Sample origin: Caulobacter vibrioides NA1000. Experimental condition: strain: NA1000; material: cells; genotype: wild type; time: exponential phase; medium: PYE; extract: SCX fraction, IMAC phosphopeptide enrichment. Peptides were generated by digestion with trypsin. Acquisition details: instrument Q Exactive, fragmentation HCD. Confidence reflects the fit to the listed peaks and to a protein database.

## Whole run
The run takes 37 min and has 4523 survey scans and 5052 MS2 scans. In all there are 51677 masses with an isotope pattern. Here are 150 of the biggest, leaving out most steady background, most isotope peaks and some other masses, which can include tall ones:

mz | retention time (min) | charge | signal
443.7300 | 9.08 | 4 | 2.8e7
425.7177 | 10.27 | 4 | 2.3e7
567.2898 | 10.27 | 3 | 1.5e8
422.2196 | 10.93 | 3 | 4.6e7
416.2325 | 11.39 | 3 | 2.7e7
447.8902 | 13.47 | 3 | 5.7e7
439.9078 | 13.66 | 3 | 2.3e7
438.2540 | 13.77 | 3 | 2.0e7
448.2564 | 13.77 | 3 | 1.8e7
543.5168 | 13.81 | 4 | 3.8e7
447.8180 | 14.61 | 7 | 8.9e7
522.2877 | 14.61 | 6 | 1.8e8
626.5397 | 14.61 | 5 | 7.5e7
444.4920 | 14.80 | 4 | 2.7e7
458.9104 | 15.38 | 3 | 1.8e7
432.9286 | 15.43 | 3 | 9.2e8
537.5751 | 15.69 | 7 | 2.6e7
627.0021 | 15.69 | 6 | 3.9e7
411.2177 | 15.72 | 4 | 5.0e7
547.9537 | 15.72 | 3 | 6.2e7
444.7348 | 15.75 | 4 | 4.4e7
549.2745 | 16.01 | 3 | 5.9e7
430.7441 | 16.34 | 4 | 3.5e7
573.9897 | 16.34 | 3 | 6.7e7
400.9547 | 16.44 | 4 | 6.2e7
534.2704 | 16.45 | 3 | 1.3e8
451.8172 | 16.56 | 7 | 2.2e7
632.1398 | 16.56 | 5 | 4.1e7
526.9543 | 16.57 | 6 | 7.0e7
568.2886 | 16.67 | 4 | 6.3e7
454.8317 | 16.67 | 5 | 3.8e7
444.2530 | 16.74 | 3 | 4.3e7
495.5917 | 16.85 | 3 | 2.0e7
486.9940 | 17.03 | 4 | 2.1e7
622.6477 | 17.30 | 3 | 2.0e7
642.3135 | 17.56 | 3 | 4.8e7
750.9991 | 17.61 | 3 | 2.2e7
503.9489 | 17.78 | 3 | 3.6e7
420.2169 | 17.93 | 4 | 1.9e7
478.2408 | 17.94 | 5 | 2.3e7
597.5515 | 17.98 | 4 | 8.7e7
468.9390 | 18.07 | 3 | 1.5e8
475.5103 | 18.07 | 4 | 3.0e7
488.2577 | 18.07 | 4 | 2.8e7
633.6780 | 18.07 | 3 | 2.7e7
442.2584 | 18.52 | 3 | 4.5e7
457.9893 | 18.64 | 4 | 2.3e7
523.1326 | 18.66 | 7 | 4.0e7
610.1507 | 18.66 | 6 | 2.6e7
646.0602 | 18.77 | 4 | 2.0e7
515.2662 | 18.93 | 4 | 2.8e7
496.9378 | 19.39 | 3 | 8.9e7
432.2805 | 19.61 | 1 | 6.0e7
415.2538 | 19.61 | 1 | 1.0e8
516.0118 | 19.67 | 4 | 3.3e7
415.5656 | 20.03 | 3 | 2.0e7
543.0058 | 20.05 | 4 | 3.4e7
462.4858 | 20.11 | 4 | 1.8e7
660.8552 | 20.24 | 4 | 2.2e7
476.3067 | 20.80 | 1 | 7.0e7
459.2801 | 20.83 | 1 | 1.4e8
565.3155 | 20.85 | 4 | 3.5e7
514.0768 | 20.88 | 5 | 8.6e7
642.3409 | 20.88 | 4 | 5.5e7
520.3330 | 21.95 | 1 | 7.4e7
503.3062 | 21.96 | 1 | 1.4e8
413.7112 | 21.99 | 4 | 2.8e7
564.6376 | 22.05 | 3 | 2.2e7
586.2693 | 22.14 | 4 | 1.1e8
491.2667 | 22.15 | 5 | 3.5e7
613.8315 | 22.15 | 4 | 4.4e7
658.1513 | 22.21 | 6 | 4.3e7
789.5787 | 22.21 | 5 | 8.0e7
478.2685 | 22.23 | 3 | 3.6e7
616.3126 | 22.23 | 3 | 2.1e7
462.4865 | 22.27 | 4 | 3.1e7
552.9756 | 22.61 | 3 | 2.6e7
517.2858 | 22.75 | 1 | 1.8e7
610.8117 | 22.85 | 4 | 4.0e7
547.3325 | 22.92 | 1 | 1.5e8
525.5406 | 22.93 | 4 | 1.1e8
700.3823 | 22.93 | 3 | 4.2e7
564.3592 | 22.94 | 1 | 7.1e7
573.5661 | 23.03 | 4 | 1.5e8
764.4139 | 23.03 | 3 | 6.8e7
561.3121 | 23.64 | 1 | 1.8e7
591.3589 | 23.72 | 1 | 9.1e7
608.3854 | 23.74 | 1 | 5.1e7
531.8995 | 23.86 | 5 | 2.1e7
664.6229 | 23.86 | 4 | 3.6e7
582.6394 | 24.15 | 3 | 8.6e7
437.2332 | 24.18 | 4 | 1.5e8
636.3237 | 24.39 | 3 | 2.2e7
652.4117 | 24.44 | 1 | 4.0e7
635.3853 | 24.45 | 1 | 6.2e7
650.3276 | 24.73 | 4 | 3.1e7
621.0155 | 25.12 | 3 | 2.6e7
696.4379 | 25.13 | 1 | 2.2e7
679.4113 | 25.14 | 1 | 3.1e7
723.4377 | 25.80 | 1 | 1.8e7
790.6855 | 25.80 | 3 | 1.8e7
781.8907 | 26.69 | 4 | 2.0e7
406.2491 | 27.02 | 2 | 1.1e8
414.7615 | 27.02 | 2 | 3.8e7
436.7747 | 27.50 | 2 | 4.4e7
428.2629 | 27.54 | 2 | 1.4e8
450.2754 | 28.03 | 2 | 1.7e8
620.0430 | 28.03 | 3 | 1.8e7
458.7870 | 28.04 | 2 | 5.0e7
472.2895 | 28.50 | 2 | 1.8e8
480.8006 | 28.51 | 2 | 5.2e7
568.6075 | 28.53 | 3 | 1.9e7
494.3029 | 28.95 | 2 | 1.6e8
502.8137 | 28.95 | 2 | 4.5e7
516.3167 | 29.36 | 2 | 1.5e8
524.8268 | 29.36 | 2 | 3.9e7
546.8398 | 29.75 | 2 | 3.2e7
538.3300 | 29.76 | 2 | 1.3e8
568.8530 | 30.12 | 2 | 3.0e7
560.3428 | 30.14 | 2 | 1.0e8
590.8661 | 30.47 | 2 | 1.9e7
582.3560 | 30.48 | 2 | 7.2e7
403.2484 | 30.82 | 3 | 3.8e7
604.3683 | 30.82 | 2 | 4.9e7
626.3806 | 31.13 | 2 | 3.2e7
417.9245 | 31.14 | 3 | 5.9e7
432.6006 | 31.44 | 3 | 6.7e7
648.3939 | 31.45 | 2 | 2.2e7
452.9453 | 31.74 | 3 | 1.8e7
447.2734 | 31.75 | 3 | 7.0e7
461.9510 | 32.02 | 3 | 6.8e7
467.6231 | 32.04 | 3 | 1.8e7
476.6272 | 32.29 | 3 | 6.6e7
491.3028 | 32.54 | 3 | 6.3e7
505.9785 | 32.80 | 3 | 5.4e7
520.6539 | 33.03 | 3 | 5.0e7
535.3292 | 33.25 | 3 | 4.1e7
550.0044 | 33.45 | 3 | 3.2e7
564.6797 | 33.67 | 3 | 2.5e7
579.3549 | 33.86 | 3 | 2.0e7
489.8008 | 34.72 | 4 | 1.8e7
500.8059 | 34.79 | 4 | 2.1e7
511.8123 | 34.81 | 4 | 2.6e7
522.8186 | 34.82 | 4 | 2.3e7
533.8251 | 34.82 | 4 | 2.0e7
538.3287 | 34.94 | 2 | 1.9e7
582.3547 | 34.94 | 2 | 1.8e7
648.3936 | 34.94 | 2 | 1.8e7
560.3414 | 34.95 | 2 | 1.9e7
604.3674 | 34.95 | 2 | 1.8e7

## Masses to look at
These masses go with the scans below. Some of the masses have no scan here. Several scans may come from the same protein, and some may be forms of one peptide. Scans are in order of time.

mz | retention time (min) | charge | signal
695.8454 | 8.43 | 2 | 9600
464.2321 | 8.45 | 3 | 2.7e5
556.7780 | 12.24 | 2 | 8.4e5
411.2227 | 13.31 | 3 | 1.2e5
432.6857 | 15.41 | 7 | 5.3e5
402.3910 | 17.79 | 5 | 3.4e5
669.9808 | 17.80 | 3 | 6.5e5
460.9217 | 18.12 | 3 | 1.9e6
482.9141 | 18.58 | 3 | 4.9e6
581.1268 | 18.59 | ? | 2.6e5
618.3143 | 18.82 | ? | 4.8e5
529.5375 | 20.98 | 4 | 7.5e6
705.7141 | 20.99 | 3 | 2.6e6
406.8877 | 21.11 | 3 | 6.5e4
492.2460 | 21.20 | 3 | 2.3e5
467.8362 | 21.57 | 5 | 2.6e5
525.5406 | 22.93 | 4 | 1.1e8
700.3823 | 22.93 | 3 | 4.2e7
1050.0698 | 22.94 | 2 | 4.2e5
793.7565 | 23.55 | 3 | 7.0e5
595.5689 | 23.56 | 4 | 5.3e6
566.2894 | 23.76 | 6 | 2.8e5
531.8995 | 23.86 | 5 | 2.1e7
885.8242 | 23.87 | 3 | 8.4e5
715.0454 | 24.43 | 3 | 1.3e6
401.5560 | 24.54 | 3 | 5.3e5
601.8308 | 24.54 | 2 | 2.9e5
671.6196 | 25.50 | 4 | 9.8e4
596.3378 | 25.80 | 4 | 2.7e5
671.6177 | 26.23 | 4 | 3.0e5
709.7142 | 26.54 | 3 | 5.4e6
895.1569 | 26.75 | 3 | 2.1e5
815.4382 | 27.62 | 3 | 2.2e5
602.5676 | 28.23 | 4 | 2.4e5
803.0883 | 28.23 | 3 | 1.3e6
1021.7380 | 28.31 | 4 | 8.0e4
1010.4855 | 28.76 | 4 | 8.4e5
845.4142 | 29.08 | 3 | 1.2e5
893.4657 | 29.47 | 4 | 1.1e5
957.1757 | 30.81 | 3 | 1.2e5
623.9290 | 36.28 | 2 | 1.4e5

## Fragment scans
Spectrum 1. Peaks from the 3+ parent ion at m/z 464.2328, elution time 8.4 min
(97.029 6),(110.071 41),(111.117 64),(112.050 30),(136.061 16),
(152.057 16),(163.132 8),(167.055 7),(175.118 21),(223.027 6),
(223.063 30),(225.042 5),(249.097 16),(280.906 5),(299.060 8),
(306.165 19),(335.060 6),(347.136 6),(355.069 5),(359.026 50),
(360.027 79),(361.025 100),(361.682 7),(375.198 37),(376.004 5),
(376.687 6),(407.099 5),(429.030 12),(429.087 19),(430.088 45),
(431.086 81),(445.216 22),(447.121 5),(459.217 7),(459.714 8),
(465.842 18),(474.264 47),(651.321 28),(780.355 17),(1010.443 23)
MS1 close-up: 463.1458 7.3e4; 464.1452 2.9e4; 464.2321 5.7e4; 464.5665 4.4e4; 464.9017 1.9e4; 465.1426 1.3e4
Possible sequences:
1. LERHDEHVAER (secure)
From: Ribosomal RNA small subunit methyltransferase I (rsmI, A0A0H3C5A7)
Annotation: {"110.071": "Imm-H", "175.118": "y(1)", "306.165": "y(5)²⁺", "361.682": "y(6)-H2O²⁺", "375.198": "y(3)", "459.217": "b(7)²⁺", "474.264": "y(4)", "651.321": "b(5)", "780.355": "b(6)"}

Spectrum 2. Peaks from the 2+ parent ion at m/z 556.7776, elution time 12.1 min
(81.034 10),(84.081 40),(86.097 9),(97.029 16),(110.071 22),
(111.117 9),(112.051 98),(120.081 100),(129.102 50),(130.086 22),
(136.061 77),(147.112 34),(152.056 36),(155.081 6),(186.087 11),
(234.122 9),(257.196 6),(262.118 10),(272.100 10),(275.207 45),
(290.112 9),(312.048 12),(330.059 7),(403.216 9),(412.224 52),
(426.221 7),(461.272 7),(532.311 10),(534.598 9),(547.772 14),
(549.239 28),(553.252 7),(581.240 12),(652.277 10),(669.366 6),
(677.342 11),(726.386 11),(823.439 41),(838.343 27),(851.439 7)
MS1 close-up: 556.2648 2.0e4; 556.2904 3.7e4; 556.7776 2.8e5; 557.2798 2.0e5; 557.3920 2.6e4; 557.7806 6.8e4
Possible sequences:
1. [+27.9949]-NFPGHAADKK (probable)
From: Small ribosomal subunit protein uS19 (rpsS, B8H4D8)
Annotation: {"84.081": "Imm-K-NH3", "110.071": "Imm-H", "120.081": "Imm-F", "129.102": "y(1)-H2O", "130.086": "y(1)-NH3", "147.112": "y(1)", "155.081": "PG internal", "257.196": "y(2)-H2O", "262.118": "a(2)", "272.100": "b(2)-H2O", "275.207": "y(2)", "290.112": "b(2)", "403.216": "y(8)-H2O²⁺", "412.224": "y(8)²⁺", "461.272": "y(4)", "532.311": "y(5)", "547.772": "p-H2O²⁺", "549.239": "PGHAAD internal", "553.252": "a(5)", "581.240": "b(5)", "652.277": "b(6)", "669.366": "y(6)", "726.386": "y(7)", "823.439": "y(8)", "838.343": "b(8)"}

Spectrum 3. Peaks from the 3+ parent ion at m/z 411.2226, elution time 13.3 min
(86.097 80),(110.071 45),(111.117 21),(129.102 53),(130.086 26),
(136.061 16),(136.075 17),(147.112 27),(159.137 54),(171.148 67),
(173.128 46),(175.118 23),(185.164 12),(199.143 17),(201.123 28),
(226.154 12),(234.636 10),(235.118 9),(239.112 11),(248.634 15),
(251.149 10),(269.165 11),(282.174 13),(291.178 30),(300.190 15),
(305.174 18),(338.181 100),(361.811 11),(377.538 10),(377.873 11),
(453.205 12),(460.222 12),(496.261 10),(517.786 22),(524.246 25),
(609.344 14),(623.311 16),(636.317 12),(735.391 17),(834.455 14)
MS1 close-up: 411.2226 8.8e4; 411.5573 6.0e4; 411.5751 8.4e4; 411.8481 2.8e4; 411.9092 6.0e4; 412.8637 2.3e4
Possible sequences:
1. THRTIVADYR (secure)
From: Beta-lactamase, type II (CCNA_02223, A0A0H3C8I8)
Annotation: {"86.097": "Imm-L/I", "110.071": "Imm-H", "136.075": "Imm-Y", "175.118": "y(1)", "239.112": "b(2)", "248.634": "b(4)²⁺", "305.174": "b(5)²⁺", "338.181": "y(2)", "377.538": "y(9)³⁺", "377.873": "y(9)³⁺ iso1", "453.205": "y(3)", "496.261": "b(4)", "524.246": "y(4)", "609.344": "b(5)", "623.311": "y(5)"}

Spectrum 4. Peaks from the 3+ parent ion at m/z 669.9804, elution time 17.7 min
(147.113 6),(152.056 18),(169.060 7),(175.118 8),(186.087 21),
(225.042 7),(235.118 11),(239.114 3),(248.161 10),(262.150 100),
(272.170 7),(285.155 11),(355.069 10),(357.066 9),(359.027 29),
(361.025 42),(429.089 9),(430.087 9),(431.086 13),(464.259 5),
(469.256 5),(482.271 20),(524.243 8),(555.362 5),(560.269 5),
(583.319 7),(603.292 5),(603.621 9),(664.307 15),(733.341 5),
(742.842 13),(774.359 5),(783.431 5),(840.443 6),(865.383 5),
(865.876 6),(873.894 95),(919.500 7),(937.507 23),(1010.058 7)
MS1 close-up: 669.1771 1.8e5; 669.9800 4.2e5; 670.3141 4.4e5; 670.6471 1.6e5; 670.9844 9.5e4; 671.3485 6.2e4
Possible sequences:
1. AEEGRFESLGRHDFDSR (probable)
From: DUF983 domain-containing protein (CCNA_03214, A0A0H3CCP1)
Annotation: {"175.118": "y(1)", "262.150": "y(2)", "524.243": "y(4)", "560.269": "y(14)³⁺", "664.307": "p-NH3³⁺", "733.341": "y(12)²⁺", "742.842": "b(13)²⁺", "865.383": "b(15)-NH3²⁺", "873.894": "b(15)²⁺"}

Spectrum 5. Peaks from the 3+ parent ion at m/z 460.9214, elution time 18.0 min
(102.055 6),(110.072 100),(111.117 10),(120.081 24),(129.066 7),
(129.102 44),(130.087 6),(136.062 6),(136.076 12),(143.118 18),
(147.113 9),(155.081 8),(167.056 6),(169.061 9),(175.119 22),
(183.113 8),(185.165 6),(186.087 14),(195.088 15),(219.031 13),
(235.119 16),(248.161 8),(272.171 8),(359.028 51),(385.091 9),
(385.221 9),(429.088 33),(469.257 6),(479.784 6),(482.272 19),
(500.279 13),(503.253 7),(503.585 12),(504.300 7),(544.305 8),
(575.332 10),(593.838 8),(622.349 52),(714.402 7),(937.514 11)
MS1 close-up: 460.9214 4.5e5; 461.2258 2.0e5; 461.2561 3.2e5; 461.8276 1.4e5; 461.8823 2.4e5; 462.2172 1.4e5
Possible sequences:
1. HGVEQVTIWRR (secure)
From: 2,3-bisphosphoglycerate-dependent phosphoglycerate mutase (gpmA, B8GYN6)
Annotation: {"102.055": "Imm-E", "110.072": "Imm-H", "175.119": "y(1)", "195.088": "b(2)", "479.784": "y(7)²⁺", "544.305": "y(8)²⁺", "593.838": "y(9)²⁺", "622.349": "y(10)²⁺", "714.402": "y(5)-NH3"}

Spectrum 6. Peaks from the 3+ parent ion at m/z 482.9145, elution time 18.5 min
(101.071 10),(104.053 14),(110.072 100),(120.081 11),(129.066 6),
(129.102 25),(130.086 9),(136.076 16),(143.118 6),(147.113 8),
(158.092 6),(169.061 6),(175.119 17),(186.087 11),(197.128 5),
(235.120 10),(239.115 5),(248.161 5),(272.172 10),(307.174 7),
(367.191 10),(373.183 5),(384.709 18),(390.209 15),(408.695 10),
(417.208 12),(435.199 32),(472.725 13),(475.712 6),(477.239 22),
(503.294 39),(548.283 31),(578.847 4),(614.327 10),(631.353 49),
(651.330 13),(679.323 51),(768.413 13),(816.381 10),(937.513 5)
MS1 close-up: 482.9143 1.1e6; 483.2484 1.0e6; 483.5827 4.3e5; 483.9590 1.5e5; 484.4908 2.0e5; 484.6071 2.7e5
Possible sequences:
1. RYDLMHQINTR (secure)
From: Short chain dehydrogenase (CCNA_00405, A0A0H3C4I2)
Annotation: {"101.071": "Imm-Q", "104.053": "Imm-M", "110.072": "Imm-H", "136.076": "Imm-Y", "158.092": "y(1)-NH3", "175.119": "y(1)", "307.174": "y(5)-H2O²⁺", "373.183": "y(3)-NH3", "384.709": "y(6)²⁺", "390.209": "y(3)", "408.695": "b(6)²⁺", "435.199": "b(3)", "472.725": "b(7)²⁺", "477.239": "p-NH3³⁺", "503.294": "y(4)", "548.283": "b(4)", "614.327": "y(5)-NH3", "631.353": "y(5)", "651.330": "a(5)", "679.323": "b(5)", "768.413": "y(6)", "816.381": "b(6)"}

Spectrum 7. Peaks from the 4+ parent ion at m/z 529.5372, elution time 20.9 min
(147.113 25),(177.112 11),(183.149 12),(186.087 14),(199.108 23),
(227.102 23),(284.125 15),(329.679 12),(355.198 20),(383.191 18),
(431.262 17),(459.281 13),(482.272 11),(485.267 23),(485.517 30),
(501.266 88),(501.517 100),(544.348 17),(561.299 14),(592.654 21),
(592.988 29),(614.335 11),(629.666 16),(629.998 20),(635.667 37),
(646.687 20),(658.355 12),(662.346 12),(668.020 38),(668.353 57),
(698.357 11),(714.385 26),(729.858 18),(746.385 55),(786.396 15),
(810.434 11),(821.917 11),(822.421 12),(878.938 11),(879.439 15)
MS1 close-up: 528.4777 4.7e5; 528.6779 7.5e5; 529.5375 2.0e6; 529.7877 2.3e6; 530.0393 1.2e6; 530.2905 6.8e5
Possible sequences:
1. LPEGVKPAM[+15.9949]DRDFVIANVK (secure)
From: Large ribosomal subunit protein bL25 (rplY, B8GZU9)
Annotation: {"147.113": "y(1)", "183.149": "a(2)", "284.125": "PEG internal", "383.191": "PEGV internal", "431.262": "y(4)", "501.266": "y(18)⁴⁺", "501.517": "y(18)⁴⁺ iso1", "544.348": "y(5)", "592.654": "y(16)³⁺", "592.988": "y(16)³⁺ iso1", "635.667": "y(17)³⁺", "662.346": "y(11)²⁺", "668.020": "y(18)³⁺", "668.353": "y(18)³⁺ iso1", "714.385": "y(13)-CH4SO²⁺", "746.385": "y(13)²⁺", "786.396": "b(14)²⁺", "810.434": "y(14)²⁺"}

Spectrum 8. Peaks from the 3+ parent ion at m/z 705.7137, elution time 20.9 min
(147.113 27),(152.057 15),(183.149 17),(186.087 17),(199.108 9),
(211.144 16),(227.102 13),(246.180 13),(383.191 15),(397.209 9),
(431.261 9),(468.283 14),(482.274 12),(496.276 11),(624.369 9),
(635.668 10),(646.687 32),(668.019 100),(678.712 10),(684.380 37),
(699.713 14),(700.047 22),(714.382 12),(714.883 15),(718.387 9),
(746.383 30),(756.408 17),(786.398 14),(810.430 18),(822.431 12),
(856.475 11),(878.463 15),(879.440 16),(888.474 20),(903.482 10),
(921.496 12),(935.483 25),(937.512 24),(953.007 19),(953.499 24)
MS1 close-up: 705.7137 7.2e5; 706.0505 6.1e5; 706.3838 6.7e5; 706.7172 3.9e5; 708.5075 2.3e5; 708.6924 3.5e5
The same neutral mass as scan 7, in a different charge state and at about the same time. The peaks in common include that scan's b(14)²⁺, y(1), y(4), y(13)²⁺, y(14)²⁺, y(17)³⁺ and y(18)³⁺.
Possible sequences:
1. LPEGVKPAM[+15.9949]DRDFVIANVK (secure)
From: Large ribosomal subunit protein bL25 (rplY, B8GZU9)
Annotation: {"147.113": "y(1)", "183.149": "a(2)", "186.087": "AN internal", "199.108": "PE-CO internal", "211.144": "b(2)", "227.102": "PE internal", "246.180": "y(2)", "383.191": "PEGV internal", "397.209": "b(4)", "431.261": "y(4)", "468.283": "a(5)", "496.276": "b(5)", "624.369": "b(6)", "635.668": "y(17)³⁺", "668.019": "y(18)³⁺", "684.380": "p-CH4SO³⁺", "699.713": "p-H2O³⁺", "700.047": "p-NH3³⁺", "714.382": "y(13)-CH4SO²⁺", "714.883": "y(13)-CH4SO²⁺ iso1", "746.383": "y(13)²⁺", "786.398": "b(14)²⁺", "810.430": "y(14)²⁺", "856.475": "y(16)-CH4SO²⁺", "878.463": "b(16)²⁺", "888.474": "y(16)²⁺", "921.496": "b(9)-H2O", "935.483": "b(17)²⁺", "953.007": "y(17)²⁺"}

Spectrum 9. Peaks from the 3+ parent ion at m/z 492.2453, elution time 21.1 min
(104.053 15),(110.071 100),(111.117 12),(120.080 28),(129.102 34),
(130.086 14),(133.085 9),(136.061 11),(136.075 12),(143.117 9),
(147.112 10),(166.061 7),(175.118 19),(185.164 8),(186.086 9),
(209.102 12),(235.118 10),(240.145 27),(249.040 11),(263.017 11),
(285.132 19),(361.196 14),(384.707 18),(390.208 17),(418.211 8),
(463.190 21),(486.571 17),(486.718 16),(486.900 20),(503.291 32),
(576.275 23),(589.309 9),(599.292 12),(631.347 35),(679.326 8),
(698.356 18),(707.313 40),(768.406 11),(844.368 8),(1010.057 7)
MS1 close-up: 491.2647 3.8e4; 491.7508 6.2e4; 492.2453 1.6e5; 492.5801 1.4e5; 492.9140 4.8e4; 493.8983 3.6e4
Compared with scan 6, the neutral mass is about 27.99 Da heavier. The peaks in common include that scan's y(1), y(3), y(4), y(5), y(6) and y(6)²⁺. Shifted by that mass, divided by the ion's charge: scan 6's b(3) to 463.190, b(4) to 576.275, b(5) to 707.313, b(6) to 844.368, b(7)²⁺ to 486.718.
Possible sequences:
1. [+27.9949]-RYDLMHQINTR (favoured)
From: Short chain dehydrogenase (CCNA_00405, A0A0H3C4I2), if the peptide is right
Annotation: {"104.053": "Imm-M", "110.071": "Imm-H", "136.075": "Imm-Y", "175.118": "y(1)", "384.707": "y(6)²⁺", "390.208": "y(3)", "463.190": "b(3)", "486.571": "p-NH3³⁺", "486.718": "b(7)²⁺", "503.291": "y(4)", "576.275": "b(4)", "631.347": "y(5)", "707.313": "b(5)", "768.406": "y(6)", "844.368": "b(6)"}

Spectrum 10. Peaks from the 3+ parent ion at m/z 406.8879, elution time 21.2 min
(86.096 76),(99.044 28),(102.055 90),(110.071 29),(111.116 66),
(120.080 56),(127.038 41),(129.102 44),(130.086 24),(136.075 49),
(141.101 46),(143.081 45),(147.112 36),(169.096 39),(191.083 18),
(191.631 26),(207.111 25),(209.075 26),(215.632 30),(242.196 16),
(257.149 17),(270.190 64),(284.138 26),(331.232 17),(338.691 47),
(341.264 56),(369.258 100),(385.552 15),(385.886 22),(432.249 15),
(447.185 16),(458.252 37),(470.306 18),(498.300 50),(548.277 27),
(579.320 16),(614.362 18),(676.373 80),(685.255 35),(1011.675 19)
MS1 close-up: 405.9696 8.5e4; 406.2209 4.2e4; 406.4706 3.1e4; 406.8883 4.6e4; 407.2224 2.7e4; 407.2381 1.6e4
Possible sequences:
1. LRGMM[+15.9949]PWIAK (probable)
From: Ketol-acid reductoisomerase (NADP(+)) (ilvC, B8GXW2)
Annotation: {"86.096": "Imm-L/I", "129.102": "y(1)-H2O", "130.086": "y(1)-NH3", "147.112": "y(1)", "242.196": "a(2)", "270.190": "b(2)", "331.232": "y(3)", "385.552": "p-CH4SO³⁺", "385.886": "p-CH4SO³⁺ iso1", "458.252": "b(4)", "614.362": "y(5)"}
Probable second peptide in the scan: RLVEPAYDPFERK/4 at m/z 405.72, with b(3) 369.258, b(4) 498.300, y(4) 579.320, y(5) 676.373

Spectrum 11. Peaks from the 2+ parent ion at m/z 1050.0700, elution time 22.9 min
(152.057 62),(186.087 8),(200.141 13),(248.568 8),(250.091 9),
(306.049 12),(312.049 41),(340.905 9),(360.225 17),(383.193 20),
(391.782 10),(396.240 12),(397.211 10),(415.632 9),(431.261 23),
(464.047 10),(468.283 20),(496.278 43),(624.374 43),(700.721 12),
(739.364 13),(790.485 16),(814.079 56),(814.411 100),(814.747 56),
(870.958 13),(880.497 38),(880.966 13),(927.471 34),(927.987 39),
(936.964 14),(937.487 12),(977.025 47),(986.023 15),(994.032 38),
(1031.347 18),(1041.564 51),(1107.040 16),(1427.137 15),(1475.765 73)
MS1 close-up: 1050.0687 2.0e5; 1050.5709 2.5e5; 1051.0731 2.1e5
Relative to scan 8, this peptide measures about 15.99 Da lighter. Recurring here: that scan's b(4), b(5), b(6) and y(4). Shifted by that mass, divided by the ion's charge: that scan's b(17)²⁺ to 927.471, y(16)²⁺ to 880.497.
Possible sequences:
1. LPEGVKPAMDRDFVIANVK (secure)
From: Large ribosomal subunit protein bL25 (rplY, B8GZU9)
Annotation: {"360.225": "y(3)", "383.193": "PEGV internal", "397.211": "b(4)", "431.261": "y(4)", "468.283": "a(5)", "496.278": "b(5)", "624.374": "b(6)", "790.485": "y(7)", "880.497": "y(16)²⁺", "927.471": "b(17)²⁺", "977.025": "b(18)²⁺", "1041.564": "p-NH3²⁺", "1475.765": "y(13)"}

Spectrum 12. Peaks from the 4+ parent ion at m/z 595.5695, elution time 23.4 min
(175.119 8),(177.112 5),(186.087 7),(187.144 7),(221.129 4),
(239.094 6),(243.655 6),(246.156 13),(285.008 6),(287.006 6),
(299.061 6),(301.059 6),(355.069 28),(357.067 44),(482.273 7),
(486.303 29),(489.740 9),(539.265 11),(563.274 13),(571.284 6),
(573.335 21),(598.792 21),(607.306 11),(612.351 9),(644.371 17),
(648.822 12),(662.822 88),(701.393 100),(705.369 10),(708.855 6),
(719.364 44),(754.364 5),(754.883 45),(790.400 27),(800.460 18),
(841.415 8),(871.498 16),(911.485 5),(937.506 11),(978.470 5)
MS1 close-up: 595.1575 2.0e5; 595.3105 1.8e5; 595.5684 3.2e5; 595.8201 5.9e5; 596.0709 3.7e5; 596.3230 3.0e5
Possible sequences:
1. LRDADAAAGHFAQIAAVGASPITR (secure)
From: Soluble lytic murein transglycosylase SdpA (sdpA, A0A0H3C7P1)
Annotation: {"175.119": "y(1)", "243.655": "y(4)²⁺", "486.303": "y(4)", "489.740": "b(10)²⁺", "563.274": "b(11)²⁺", "571.284": "b(5)", "573.335": "y(5)", "598.792": "b(12)²⁺", "644.371": "y(6)", "662.822": "b(13)²⁺", "701.393": "y(7)", "719.364": "b(14)²⁺", "754.883": "b(15)²⁺", "790.400": "b(16)²⁺", "800.460": "y(8)", "841.415": "b(9)", "871.498": "y(9)", "978.470": "b(10)"}

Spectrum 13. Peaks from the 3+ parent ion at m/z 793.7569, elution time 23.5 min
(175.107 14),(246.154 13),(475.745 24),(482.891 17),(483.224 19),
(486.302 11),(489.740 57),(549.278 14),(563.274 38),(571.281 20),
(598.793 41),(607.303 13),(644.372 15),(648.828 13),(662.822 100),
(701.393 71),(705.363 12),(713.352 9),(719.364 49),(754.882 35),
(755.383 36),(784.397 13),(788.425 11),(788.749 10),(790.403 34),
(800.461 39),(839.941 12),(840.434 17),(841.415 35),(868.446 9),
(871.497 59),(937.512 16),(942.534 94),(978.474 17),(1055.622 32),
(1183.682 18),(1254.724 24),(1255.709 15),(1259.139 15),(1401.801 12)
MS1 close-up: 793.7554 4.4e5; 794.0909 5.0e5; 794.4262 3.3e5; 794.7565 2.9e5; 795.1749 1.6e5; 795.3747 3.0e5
The same neutral mass as scan 12, in a different charge state and at about the same time. Recurring here: scan 12's b(14)²⁺, b(15)²⁺, b(16)²⁺, y(4), y(6), y(7), y(8) and y(9).
Possible sequences:
1. LRDADAAAGHFAQIAAVGASPITR (secure)
From: Soluble lytic murein transglycosylase SdpA (sdpA, A0A0H3C7P1)
Annotation: {"486.302": "y(4)", "489.740": "b(10)²⁺", "563.274": "b(11)²⁺", "571.281": "b(5)", "598.793": "b(12)²⁺", "644.372": "y(6)", "662.822": "b(13)²⁺", "701.393": "y(7)", "713.352": "b(7)", "719.364": "b(14)²⁺", "754.882": "b(15)²⁺", "755.383": "b(15)²⁺ iso1", "784.397": "b(8)", "790.403": "b(16)²⁺", "800.461": "y(8)", "839.941": "b(17)²⁺", "841.415": "b(9)", "868.446": "b(18)²⁺", "871.497": "y(9)", "942.534": "y(10)", "978.474": "b(10)", "1055.622": "y(11)", "1183.682": "y(12)", "1254.724": "y(13)"}

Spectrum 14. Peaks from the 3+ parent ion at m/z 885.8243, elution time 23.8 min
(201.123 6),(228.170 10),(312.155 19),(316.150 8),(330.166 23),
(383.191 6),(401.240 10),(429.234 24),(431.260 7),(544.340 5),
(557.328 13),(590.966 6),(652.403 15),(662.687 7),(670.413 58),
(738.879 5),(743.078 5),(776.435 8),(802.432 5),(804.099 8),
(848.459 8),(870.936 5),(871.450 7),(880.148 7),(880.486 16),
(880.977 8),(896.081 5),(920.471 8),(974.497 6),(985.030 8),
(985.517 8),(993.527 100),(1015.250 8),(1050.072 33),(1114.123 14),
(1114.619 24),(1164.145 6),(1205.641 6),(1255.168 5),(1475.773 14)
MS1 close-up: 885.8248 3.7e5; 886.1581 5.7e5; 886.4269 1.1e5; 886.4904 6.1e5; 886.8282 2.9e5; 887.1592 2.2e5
Relative to scan 11, the neutral mass is about 556.33 Da heavier. Recurring here: scan 11's y(4), y(13) and y(16)²⁺. Shifted by that mass, divided by the ion's charge: that scan's b(17)²⁺ to 1205.641 (b(22)²⁺ here), b(18)²⁺ to 1255.168 (b(23)²⁺ here).
Possible sequences:
1. ISEVKLPEGVKPAMDRDFVIANVK (secure)
From: Large ribosomal subunit protein bL25 (rplY, B8GZU9)
Annotation: {"201.123": "b(2)", "228.170": "y(2)-H2O", "312.155": "b(3)-H2O", "316.150": "SEV internal", "330.166": "b(3)", "383.191": "PEGV internal", "401.240": "a(4)", "429.234": "b(4)", "431.260": "y(4)", "544.340": "y(5)", "557.328": "b(5)", "652.403": "b(6)-H2O", "670.413": "b(6)", "802.432": "y(14)²⁺", "880.148": "p-NH3³⁺", "880.486": "y(16)²⁺", "993.527": "y(18)²⁺", "1050.072": "y(19)²⁺", "1114.123": "y(20)²⁺", "1114.619": "y(20)²⁺ iso1", "1205.641": "b(22)²⁺", "1255.168": "b(23)²⁺", "1475.773": "y(13)"}

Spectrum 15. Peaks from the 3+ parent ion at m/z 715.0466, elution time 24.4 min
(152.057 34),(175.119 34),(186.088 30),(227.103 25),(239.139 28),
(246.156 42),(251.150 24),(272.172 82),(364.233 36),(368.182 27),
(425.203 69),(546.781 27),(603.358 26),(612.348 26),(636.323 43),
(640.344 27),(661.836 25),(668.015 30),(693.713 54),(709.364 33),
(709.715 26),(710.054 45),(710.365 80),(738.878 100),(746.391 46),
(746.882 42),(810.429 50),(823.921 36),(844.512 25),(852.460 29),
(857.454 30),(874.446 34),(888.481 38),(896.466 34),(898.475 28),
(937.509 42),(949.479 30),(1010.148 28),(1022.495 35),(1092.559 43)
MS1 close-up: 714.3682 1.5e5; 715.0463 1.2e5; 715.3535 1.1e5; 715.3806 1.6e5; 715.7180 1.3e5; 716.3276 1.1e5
Possible sequences:
1. [+27.9949]-LPEGVKPAM[+15.9949]DRDFVIANVK (uncertain)
From: Large ribosomal subunit protein bL25 (rplY, B8GZU9), if the peptide is right
Annotation: {"239.139": "b(2)", "368.182": "b(3)", "425.203": "b(4)", "693.713": "p-CH4SO³⁺", "709.364": "p-NH3³⁺", "746.391": "y(13)²⁺", "810.429": "y(14)²⁺", "888.481": "y(16)²⁺", "949.479": "b(17)²⁺"}

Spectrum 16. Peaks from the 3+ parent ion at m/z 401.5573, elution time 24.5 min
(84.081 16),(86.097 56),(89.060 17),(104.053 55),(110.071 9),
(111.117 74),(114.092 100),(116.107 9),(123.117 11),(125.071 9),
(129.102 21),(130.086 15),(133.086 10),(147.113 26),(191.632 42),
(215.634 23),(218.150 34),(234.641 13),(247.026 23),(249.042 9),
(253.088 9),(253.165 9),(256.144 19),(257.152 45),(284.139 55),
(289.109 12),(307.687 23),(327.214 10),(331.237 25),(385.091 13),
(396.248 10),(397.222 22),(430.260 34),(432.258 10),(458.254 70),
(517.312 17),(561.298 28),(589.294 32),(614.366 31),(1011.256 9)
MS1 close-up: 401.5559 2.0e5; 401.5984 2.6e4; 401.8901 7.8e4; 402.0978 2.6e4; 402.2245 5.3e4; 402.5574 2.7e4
Against scan 10, the neutral mass is about 15.99 Da lighter. The peaks in common include scan 10's b(4), y(1), y(3) and y(5).
Possible sequences:
1. LRGMMPWIAK (secure)
From: Ketol-acid reductoisomerase (NADP(+)) (ilvC, B8GXW2)
Annotation: {"84.081": "Imm-K-NH3", "86.097": "Imm-L/I", "104.053": "Imm-M", "129.102": "y(1)-H2O", "130.086": "y(1)-NH3", "147.113": "y(1)", "218.150": "y(2)", "253.165": "b(2)-NH3", "307.687": "y(5)²⁺", "327.214": "b(3)", "331.237": "y(3)", "397.222": "PWI internal", "430.260": "a(4)", "458.254": "b(4)", "517.312": "y(4)", "561.298": "a(5)", "589.294": "b(5)", "614.366": "y(5)"}

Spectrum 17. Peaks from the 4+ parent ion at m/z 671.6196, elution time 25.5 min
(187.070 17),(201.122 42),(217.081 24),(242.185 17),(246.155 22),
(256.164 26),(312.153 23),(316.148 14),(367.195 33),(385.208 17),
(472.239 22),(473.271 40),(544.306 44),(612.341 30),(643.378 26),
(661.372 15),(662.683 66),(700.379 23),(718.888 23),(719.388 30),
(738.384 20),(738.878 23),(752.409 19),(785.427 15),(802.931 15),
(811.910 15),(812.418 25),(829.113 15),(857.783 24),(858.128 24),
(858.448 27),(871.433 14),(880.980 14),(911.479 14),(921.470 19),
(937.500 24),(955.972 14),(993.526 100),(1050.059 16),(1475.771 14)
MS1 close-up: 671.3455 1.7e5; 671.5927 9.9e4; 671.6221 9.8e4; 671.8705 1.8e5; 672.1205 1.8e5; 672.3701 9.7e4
Possible sequences:
1. ISEVK[+27.9949]LPEGVKPAMDRDFVIANVK (outside chance)
From: Large ribosomal subunit protein bL25 (rplY, B8GZU9), if the peptide is right
Annotation: {"201.122": "b(2)", "312.153": "b(3)-H2O", "316.148": "SEV internal", "367.195": "EVK[+27.9949]-H2O internal", "385.208": "EVK[+27.9949] internal", "472.239": "SEVK[+27.9949] internal", "662.683": "y(18)³⁺", "700.379": "y(19)³⁺", "738.384": "y(13)²⁺", "752.409": "y(20)³⁺", "785.427": "y(21)³⁺", "802.931": "b(15)-H2O²⁺", "880.980": "b(16)-H2O²⁺", "993.526": "y(18)²⁺", "1050.059": "y(19)²⁺", "1475.771": "y(13)"}

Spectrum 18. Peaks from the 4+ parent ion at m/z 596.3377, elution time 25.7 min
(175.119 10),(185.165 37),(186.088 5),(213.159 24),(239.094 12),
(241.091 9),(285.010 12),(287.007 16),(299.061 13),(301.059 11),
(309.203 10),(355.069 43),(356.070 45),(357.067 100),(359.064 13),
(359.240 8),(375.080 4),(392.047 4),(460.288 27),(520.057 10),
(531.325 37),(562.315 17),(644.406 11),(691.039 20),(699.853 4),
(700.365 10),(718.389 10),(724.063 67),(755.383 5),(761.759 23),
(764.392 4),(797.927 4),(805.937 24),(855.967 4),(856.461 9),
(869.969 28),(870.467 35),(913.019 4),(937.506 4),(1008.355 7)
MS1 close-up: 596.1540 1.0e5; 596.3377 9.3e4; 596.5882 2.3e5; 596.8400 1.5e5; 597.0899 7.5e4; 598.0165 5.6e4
Possible sequences:
1. VLVASLDTRRPAAMEQLATLAR (probable)
From: Signal recognition particle protein (srp, A0A0H3CCF4)
Annotation: {"175.119": "y(1)", "185.165": "a(2)", "213.159": "b(2)", "359.240": "y(3)", "460.288": "y(4)", "531.325": "y(5)", "562.315": "y(15)³⁺", "644.406": "y(6)", "691.039": "y(19)³⁺", "724.063": "y(20)³⁺", "761.759": "y(21)³⁺", "805.937": "b(15)²⁺", "869.969": "b(16)²⁺", "870.467": "b(16)²⁺ iso1"}

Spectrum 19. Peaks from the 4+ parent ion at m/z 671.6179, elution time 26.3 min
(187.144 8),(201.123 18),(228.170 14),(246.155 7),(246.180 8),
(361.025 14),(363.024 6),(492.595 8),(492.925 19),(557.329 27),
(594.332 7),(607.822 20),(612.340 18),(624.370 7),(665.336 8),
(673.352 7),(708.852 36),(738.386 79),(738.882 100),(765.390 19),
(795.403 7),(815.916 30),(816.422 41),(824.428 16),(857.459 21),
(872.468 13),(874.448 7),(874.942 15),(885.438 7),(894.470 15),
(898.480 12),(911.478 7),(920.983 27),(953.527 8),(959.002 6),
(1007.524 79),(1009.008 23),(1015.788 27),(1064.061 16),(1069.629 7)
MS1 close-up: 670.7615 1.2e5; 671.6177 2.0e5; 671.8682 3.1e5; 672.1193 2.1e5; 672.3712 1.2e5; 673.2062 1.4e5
Possible sequences:
1. ISEVKLPEGVK[+27.9949]PAMDRDFVIANVK (uncertain)
From: Large ribosomal subunit protein bL25 (rplY, B8GZU9), if the peptide is right
Annotation: {"201.123": "b(2)", "228.170": "y(2)-H2O", "246.180": "y(2)", "492.595": "y(13)³⁺", "557.329": "b(5)", "738.386": "y(13)²⁺", "738.882": "y(13)²⁺ iso1", "816.422": "y(14)²⁺", "857.459": "y(23)³⁺", "894.470": "y(16)²⁺", "953.527": "b(9)", "959.002": "y(17)²⁺", "1007.524": "y(18)²⁺", "1064.061": "y(19)²⁺"}

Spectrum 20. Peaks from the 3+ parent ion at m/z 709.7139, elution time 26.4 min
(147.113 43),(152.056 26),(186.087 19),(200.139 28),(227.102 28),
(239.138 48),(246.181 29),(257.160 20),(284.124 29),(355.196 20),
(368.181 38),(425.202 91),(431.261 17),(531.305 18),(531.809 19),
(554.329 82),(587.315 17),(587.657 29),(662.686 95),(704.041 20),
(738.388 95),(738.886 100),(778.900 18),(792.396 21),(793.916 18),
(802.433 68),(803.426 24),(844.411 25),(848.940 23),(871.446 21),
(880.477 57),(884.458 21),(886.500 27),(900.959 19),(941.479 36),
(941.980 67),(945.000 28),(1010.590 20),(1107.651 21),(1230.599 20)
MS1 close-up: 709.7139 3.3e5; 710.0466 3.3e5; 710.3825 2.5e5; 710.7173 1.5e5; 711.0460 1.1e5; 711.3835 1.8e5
Relative to scan 11, this peptide measures about 27.99 Da heavier. The peaks in common include that scan's y(4) and y(16)²⁺. Moved by the same mass, divided by the ion's charge: scan 11's b(4) to 425.202, b(17)²⁺ to 941.479.
Possible sequences:
1. [+27.9949]-LPEGVKPAMDRDFVIANVK (probable)
From: Large ribosomal subunit protein bL25 (rplY, B8GZU9)
Annotation: {"147.113": "y(1)", "186.087": "AN internal", "227.102": "PE internal", "239.138": "b(2)", "246.181": "y(2)", "284.124": "PEG internal", "368.181": "b(3)", "425.202": "b(4)", "431.261": "y(4)", "531.305": "y(9)²⁺", "531.809": "y(9)²⁺ iso1", "662.686": "y(18)³⁺", "704.041": "p-NH3³⁺", "738.388": "y(13)²⁺", "738.886": "y(13)²⁺ iso1", "792.396": "b(14)²⁺", "793.916": "y(14)-NH3²⁺", "802.433": "y(14)²⁺", "803.426": "b(8)-NH3", "848.940": "b(15)²⁺", "880.477": "y(16)²⁺", "884.458": "b(16)²⁺", "941.479": "b(17)²⁺", "941.980": "b(17)²⁺ iso1", "945.000": "y(17)²⁺"}

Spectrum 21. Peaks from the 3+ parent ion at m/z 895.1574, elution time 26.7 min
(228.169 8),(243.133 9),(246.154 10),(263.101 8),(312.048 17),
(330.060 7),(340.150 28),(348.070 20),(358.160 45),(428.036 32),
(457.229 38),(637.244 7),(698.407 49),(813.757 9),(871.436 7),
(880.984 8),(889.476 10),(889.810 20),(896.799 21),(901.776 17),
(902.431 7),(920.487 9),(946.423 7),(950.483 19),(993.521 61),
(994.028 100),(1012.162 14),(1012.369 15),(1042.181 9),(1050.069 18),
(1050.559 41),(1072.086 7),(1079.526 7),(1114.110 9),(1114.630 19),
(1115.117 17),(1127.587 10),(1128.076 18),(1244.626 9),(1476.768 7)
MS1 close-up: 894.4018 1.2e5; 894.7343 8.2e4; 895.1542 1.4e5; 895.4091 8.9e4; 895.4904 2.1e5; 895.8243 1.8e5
Possible sequences:
1. [+27.9949]-ISEVKLPEGVKPAMDRDFVIANVK (uncertain)
From: Large ribosomal subunit protein bL25 (rplY, B8GZU9), if the peptide is right
Annotation: {"228.169": "y(2)-H2O", "340.150": "b(3)-H2O", "358.160": "b(3)", "457.229": "b(4)", "698.407": "b(6)", "889.476": "p-NH3³⁺", "889.810": "p-NH3³⁺ iso1", "993.521": "y(18)²⁺", "994.028": "y(18)²⁺ iso1", "1050.069": "y(19)²⁺", "1114.110": "y(20)²⁺"}

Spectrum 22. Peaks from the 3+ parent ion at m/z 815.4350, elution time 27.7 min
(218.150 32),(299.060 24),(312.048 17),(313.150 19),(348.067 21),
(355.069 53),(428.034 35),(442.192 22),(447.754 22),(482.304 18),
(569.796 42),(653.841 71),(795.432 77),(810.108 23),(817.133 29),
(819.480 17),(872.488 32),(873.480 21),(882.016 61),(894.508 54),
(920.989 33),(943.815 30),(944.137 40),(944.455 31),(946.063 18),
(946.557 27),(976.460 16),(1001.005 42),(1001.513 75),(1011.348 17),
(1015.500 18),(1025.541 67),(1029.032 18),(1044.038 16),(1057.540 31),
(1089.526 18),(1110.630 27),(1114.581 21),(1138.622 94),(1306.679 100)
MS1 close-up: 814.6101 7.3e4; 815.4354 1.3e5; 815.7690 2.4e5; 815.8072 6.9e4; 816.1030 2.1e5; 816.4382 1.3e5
Possible sequences:
1. [+27.9949]-LRAIPTDVMLPAHEEQGNLLAK (favoured)
From: Beta-lactamase, type II (CCNA_02223, A0A0H3C8I8), if the peptide is right
Annotation: {"218.150": "y(2)", "447.754": "b(8)²⁺", "482.304": "b(4)", "569.796": "y(10)²⁺", "653.841": "y(12)²⁺", "795.432": "b(7)", "872.488": "y(8)", "894.508": "b(8)", "1001.005": "b(18)²⁺", "1001.513": "y(9)", "1025.541": "b(9)", "1057.540": "b(19)²⁺", "1110.630": "a(10)", "1138.622": "b(10)", "1306.679": "y(12)"}

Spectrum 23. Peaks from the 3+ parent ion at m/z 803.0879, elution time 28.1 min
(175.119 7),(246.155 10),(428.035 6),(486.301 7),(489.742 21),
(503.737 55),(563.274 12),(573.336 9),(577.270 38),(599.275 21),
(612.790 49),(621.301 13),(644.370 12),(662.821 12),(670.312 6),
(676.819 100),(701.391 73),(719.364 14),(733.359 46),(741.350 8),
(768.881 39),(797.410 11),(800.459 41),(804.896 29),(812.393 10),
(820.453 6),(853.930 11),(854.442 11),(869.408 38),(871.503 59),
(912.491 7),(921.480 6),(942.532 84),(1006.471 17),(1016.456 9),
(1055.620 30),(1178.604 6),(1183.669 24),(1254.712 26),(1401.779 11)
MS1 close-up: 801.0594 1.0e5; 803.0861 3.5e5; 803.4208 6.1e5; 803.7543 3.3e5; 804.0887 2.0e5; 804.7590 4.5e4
Against scan 12, this peptide measures about 27.99 Da heavier. The peaks in common include that scan's y(1), y(4), y(5), y(6), y(7), y(8) and y(9). Moved by the same mass, divided by the ion's charge: scan 12's b(5) to 599.275, b(9) to 869.408, b(10) to 1006.471, b(10)²⁺ to 503.737, b(11)²⁺ to 577.270.
Possible sequences:
1. [+27.9949]-LRDADAAAGHFAQIAAVGASPITR (favoured)
From: Soluble lytic murein transglycosylase SdpA (sdpA, A0A0H3C7P1), if the peptide is right
Annotation: {"175.119": "y(1)", "486.301": "y(4)", "503.737": "b(10)²⁺", "573.336": "y(5)", "577.270": "b(11)²⁺", "599.275": "b(5)", "612.790": "b(12)²⁺", "644.370": "y(6)", "670.312": "b(6)", "676.819": "b(13)²⁺", "701.391": "y(7)", "733.359": "b(14)²⁺", "741.350": "b(7)", "768.881": "b(15)²⁺", "797.410": "p-NH3³⁺", "800.459": "y(8)", "812.393": "b(8)", "853.930": "b(17)²⁺", "869.408": "b(9)", "871.503": "y(9)", "942.532": "y(10)", "1006.471": "b(10)", "1055.620": "y(11)", "1183.669": "y(12)", "1254.712": "y(13)", "1401.779": "y(14)"}

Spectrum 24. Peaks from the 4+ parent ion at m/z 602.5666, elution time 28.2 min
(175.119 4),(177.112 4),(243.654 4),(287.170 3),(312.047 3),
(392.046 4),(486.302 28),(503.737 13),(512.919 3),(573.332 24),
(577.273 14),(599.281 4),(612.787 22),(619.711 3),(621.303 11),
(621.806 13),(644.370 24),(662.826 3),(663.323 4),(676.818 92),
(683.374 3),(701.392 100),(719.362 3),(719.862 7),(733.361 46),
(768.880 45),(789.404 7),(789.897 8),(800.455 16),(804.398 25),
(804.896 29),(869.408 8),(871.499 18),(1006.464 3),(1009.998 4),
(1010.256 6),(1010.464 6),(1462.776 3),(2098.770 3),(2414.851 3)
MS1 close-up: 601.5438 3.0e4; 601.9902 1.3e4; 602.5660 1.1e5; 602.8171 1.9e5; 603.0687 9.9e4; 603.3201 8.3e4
Possible sequences:
1. [+27.9949]-LRDADAAAGHFAQIAAVGASPITR (uncertain)
From: Soluble lytic murein transglycosylase SdpA (sdpA, A0A0H3C7P1), if the peptide is right
Annotation: {"175.119": "y(1)", "243.654": "y(4)²⁺", "287.170": "y(5)²⁺", "486.302": "y(4)", "503.737": "b(10)²⁺", "512.919": "b(15)³⁺", "573.332": "y(5)", "577.273": "b(11)²⁺", "599.281": "b(5)", "612.787": "b(12)²⁺", "644.370": "y(6)", "676.818": "b(13)²⁺", "683.374": "y(7)-H2O", "701.392": "y(7)", "733.361": "b(14)²⁺", "768.880": "b(15)²⁺", "800.455": "y(8)", "804.398": "b(16)²⁺", "804.896": "b(16)²⁺ iso1", "869.408": "b(9)", "871.499": "y(9)", "1006.464": "b(10)", "1009.998": "b(21)²⁺"}

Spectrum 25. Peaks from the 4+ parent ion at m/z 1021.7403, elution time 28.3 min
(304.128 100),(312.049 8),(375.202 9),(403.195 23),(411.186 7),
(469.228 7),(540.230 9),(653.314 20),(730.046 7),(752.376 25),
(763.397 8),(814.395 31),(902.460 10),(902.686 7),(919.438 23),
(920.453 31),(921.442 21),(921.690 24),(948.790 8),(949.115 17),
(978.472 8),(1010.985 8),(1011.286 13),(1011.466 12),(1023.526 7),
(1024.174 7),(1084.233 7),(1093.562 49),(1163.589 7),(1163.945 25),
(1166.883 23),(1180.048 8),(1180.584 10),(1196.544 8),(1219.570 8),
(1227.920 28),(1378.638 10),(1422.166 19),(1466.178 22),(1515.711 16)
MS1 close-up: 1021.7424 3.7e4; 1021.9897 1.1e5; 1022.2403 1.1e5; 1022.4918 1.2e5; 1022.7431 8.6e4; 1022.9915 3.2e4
Possible sequences:
1. [+27.9949]-QFVPSPEELVSSPGEDGDPIGDAAHSPVEGIVHRYPDR (uncertain)
From: Lysine 2,3-aminomutase (CCNA_00753, A0A0H3C4I7), if the peptide is right
Annotation: {"304.128": "b(2)", "375.202": "a(3)", "403.195": "b(3)", "411.186": "PSPE internal", "469.228": "PEEL internal", "540.230": "PSPEE internal", "653.314": "PSPEEL internal", "902.460": "y(16)²⁺", "919.438": "y(26)³⁺", "1093.562": "y(20)²⁺", "1227.920": "y(35)³⁺", "1378.638": "y(26)²⁺", "1422.166": "b(28)²⁺"}

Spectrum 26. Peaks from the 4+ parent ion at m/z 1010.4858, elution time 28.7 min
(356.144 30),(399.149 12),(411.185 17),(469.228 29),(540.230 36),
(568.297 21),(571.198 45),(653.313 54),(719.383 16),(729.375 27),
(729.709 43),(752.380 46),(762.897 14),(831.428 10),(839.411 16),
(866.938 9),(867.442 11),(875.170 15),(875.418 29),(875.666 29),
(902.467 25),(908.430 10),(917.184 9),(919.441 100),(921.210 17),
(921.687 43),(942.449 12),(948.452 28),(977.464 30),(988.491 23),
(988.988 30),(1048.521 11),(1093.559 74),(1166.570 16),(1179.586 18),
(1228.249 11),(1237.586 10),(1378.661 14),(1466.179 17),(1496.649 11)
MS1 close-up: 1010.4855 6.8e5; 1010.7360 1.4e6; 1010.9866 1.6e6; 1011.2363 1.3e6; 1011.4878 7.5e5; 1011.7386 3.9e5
Possible sequences:
1. [-17.0265]-QFVPSPEELVSSPGEDGDPIGDAAHSPVEGIVHRYPDR (probable)
From: Lysine 2,3-aminomutase (CCNA_00753, A0A0H3C4I7)
Annotation: {"356.144": "PEE internal", "399.149": "PGED internal", "411.185": "PSPE internal", "469.228": "PEEL internal", "540.230": "PSPEE internal", "568.297": "PEELV internal", "571.198": "PGEDGD internal", "653.313": "PSPEEL internal", "719.383": "y(12)²⁺", "729.375": "y(20)³⁺", "729.709": "y(20)³⁺ iso1", "762.897": "y(13)²⁺", "831.428": "y(14)²⁺", "902.467": "y(16)²⁺", "919.441": "y(26)³⁺", "948.452": "y(27)³⁺", "977.464": "y(28)³⁺", "988.491": "y(18)²⁺", "988.988": "y(18)²⁺ iso1", "1093.559": "y(20)²⁺", "1166.570": "y(33)³⁺", "1179.586": "y(22)²⁺", "1378.661": "y(26)²⁺"}

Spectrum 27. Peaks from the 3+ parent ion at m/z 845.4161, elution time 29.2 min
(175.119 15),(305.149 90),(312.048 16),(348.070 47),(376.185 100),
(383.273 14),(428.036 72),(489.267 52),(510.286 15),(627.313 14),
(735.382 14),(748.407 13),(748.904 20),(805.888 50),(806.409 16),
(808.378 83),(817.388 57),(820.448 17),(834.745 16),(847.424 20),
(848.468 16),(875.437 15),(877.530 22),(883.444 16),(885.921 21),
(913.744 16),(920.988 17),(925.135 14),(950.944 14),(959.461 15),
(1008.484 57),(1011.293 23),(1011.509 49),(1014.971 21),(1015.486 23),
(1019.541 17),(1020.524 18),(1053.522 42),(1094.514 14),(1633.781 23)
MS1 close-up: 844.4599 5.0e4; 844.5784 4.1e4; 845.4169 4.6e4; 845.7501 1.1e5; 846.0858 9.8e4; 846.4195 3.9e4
Possible sequences: none found

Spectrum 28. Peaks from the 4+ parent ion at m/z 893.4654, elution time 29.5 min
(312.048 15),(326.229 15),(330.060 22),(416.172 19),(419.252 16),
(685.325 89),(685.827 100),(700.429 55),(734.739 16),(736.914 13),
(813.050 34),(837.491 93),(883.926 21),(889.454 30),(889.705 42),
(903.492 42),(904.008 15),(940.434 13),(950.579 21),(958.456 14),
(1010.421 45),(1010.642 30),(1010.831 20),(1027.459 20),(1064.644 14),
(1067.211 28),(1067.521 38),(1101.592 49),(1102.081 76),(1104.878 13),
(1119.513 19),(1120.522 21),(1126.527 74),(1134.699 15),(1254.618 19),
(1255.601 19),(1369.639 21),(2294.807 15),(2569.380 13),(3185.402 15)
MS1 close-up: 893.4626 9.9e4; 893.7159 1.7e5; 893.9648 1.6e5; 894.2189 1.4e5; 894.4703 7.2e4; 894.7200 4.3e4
Possible sequences:
1. [-17.0265]-QMQGRLENSVKDPDALNTQEQAALLHAANALIK (probable)
From: Alpha2 macroglobulin domain-containing extracellular protein (CCNA_03686, A0A0H3CDR9)
Annotation: {"419.252": "y(8)²⁺", "685.325": "b(12)²⁺", "685.827": "b(12)²⁺ iso1", "700.429": "y(7)", "734.739": "y(21)³⁺", "813.050": "b(22)³⁺", "837.491": "y(8)", "903.492": "y(17)²⁺", "940.434": "b(8)", "950.579": "y(9)", "1010.421": "b(9)-NH3", "1027.459": "b(9)", "1101.592": "y(21)²⁺", "1119.513": "b(20)²⁺", "1126.527": "b(10)", "1134.699": "y(11)", "1254.618": "b(11)", "1369.639": "b(12)"}

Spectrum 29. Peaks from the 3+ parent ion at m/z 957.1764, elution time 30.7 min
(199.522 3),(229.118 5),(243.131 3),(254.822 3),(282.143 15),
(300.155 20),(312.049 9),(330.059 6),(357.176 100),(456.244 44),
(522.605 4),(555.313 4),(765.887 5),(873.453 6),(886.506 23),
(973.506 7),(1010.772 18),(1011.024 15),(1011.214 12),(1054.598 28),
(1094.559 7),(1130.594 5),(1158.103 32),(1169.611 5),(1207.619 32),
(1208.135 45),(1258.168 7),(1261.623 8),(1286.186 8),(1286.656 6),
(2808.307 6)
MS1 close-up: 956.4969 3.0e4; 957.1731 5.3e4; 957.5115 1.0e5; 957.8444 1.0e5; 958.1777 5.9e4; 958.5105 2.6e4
Possible sequences:
1. [+27.9949]-LSAGVVGALETVHITSHDPAPPPVSYVK (uncertain)
From: Myo-inositol 2-dehydrogenase IdhA (idhA, A0A0H3C7V9), if the peptide is right
Annotation: {"229.118": "b(2)", "243.131": "LE internal", "282.143": "b(3)-H2O", "300.155": "b(3)", "357.176": "b(4)", "456.244": "b(5)", "555.313": "b(6)", "886.506": "y(8)", "1054.598": "y(10)", "1158.103": "y(22)²⁺", "1169.611": "y(11)"}

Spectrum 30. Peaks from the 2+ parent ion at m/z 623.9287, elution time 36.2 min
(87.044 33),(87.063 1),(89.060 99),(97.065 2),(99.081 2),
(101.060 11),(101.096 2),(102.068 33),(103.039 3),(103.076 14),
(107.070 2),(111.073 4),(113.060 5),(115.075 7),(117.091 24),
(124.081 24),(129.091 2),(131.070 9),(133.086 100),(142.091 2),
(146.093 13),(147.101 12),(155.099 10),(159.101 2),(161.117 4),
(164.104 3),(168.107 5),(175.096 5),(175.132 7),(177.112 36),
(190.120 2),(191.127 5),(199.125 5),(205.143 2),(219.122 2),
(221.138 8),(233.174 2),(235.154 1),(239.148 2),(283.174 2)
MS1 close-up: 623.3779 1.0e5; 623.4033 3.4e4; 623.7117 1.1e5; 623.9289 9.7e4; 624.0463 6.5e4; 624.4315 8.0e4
Possible sequences: unidentified

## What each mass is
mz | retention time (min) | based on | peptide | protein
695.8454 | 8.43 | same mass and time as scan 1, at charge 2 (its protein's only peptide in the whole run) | LERHDEHVAER | rsmI (rests on one peptide)
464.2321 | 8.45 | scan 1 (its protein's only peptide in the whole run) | LERHDEHVAER | rsmI (rests on one peptide)
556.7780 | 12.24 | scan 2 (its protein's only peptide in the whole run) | [+27.9949]-NFPGHAADKK | rpsS (rests on one peptide)
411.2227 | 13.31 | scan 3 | THRTIVADYR | Beta-lactamase, type II (A0A0H3C8I8)
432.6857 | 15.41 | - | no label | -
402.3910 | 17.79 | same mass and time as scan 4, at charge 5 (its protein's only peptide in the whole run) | AEEGRFESLGRHDFDSR | DUF983 domain-containing protein (A0A0H3CCP1) (rests on one peptide)
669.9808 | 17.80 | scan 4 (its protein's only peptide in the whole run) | AEEGRFESLGRHDFDSR | DUF983 domain-containing protein (A0A0H3CCP1) (rests on one peptide)
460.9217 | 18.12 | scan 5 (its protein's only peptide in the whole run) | HGVEQVTIWRR | gpmA (rests on one peptide)
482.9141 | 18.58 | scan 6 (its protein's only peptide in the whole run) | RYDLMHQINTR | Short chain dehydrogenase (A0A0H3C4I2) (rests on one peptide)
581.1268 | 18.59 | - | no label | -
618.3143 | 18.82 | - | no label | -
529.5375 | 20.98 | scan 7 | LPEGVKPAM[+15.9949]DRDFVIANVK | rplY
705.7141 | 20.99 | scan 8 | LPEGVKPAM[+15.9949]DRDFVIANVK | rplY
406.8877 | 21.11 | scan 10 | LRGMM[+15.9949]PWIAK | ilvC
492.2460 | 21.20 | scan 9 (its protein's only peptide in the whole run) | [+27.9949]-RYDLMHQINTR (uncertain) | Short chain dehydrogenase (A0A0H3C4I2), if the peptide is right (rests on one peptide)
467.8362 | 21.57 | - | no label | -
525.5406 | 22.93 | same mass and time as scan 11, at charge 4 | LPEGVKPAMDRDFVIANVK | rplY
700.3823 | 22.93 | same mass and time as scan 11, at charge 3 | LPEGVKPAMDRDFVIANVK | rplY
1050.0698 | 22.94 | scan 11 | LPEGVKPAMDRDFVIANVK | rplY
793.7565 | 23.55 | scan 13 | LRDADAAAGHFAQIAAVGASPITR | sdpA
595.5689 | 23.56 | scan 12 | LRDADAAAGHFAQIAAVGASPITR | sdpA
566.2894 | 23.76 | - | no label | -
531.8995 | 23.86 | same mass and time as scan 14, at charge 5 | ISEVKLPEGVKPAMDRDFVIANVK | rplY
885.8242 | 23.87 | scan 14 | ISEVKLPEGVKPAMDRDFVIANVK | rplY
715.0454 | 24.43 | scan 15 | [+27.9949]-LPEGVKPAM[+15.9949]DRDFVIANVK (only a guess) | rplY, if the peptide is right
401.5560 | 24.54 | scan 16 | LRGMMPWIAK | ilvC
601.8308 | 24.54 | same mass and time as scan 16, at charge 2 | LRGMMPWIAK | ilvC
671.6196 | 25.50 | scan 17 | ISEVK[+27.9949]LPEGVKPAMDRDFVIANVK (only a guess) | rplY, if the peptide is right
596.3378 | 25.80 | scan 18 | VLVASLDTRRPAAMEQLATLAR | srp
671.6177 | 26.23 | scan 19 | ISEVKLPEGVK[+27.9949]PAMDRDFVIANVK (only a guess) | rplY, if the peptide is right
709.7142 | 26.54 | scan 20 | [+27.9949]-LPEGVKPAMDRDFVIANVK | rplY
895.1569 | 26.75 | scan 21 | [+27.9949]-ISEVKLPEGVKPAMDRDFVIANVK (only a guess) | rplY, if the peptide is right
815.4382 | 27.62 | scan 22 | [+27.9949]-LRAIPTDVMLPAHEEQGNLLAK (uncertain) | Beta-lactamase, type II (A0A0H3C8I8), if the peptide is right
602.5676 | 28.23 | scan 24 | [+27.9949]-LRDADAAAGHFAQIAAVGASPITR (only a guess) | sdpA, if the peptide is right
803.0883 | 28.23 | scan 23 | [+27.9949]-LRDADAAAGHFAQIAAVGASPITR (uncertain) | sdpA, if the peptide is right
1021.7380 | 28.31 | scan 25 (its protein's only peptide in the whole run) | [+27.9949]-QFVPSPEELVSSPGEDGDPIGDAAHSPVEGIVHRYPDR (only a guess) | Lysine 2,3-aminomutase (A0A0H3C4I7), if the peptide is right (rests on one peptide)
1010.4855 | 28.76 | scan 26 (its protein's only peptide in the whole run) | [-17.0265]-QFVPSPEELVSSPGEDGDPIGDAAHSPVEGIVHRYPDR | Lysine 2,3-aminomutase (A0A0H3C4I7) (rests on one peptide)
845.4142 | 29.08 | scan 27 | no label | -
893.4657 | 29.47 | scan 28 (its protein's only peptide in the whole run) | [-17.0265]-QMQGRLENSVKDPDALNTQEQAALLHAANALIK | Alpha2 macroglobulin domain-containing extracellular protein (A0A0H3CDR9) (rests on one peptide)
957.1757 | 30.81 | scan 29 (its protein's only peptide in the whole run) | [+27.9949]-LSAGVVGALETVHITSHDPAPPPVSYVK (only a guess) | idhA, if the peptide is right (rests on one peptide)
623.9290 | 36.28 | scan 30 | no label | -

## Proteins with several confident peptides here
- Scans 7, 8, 11, 14 and 20: 2 peptides of Large ribosomal subunit protein bL25 (rplY, B8GZU9). These scans cover residues 160-183 of its 197 residues. Scans 15, 17, 19 and 21 may belong here too.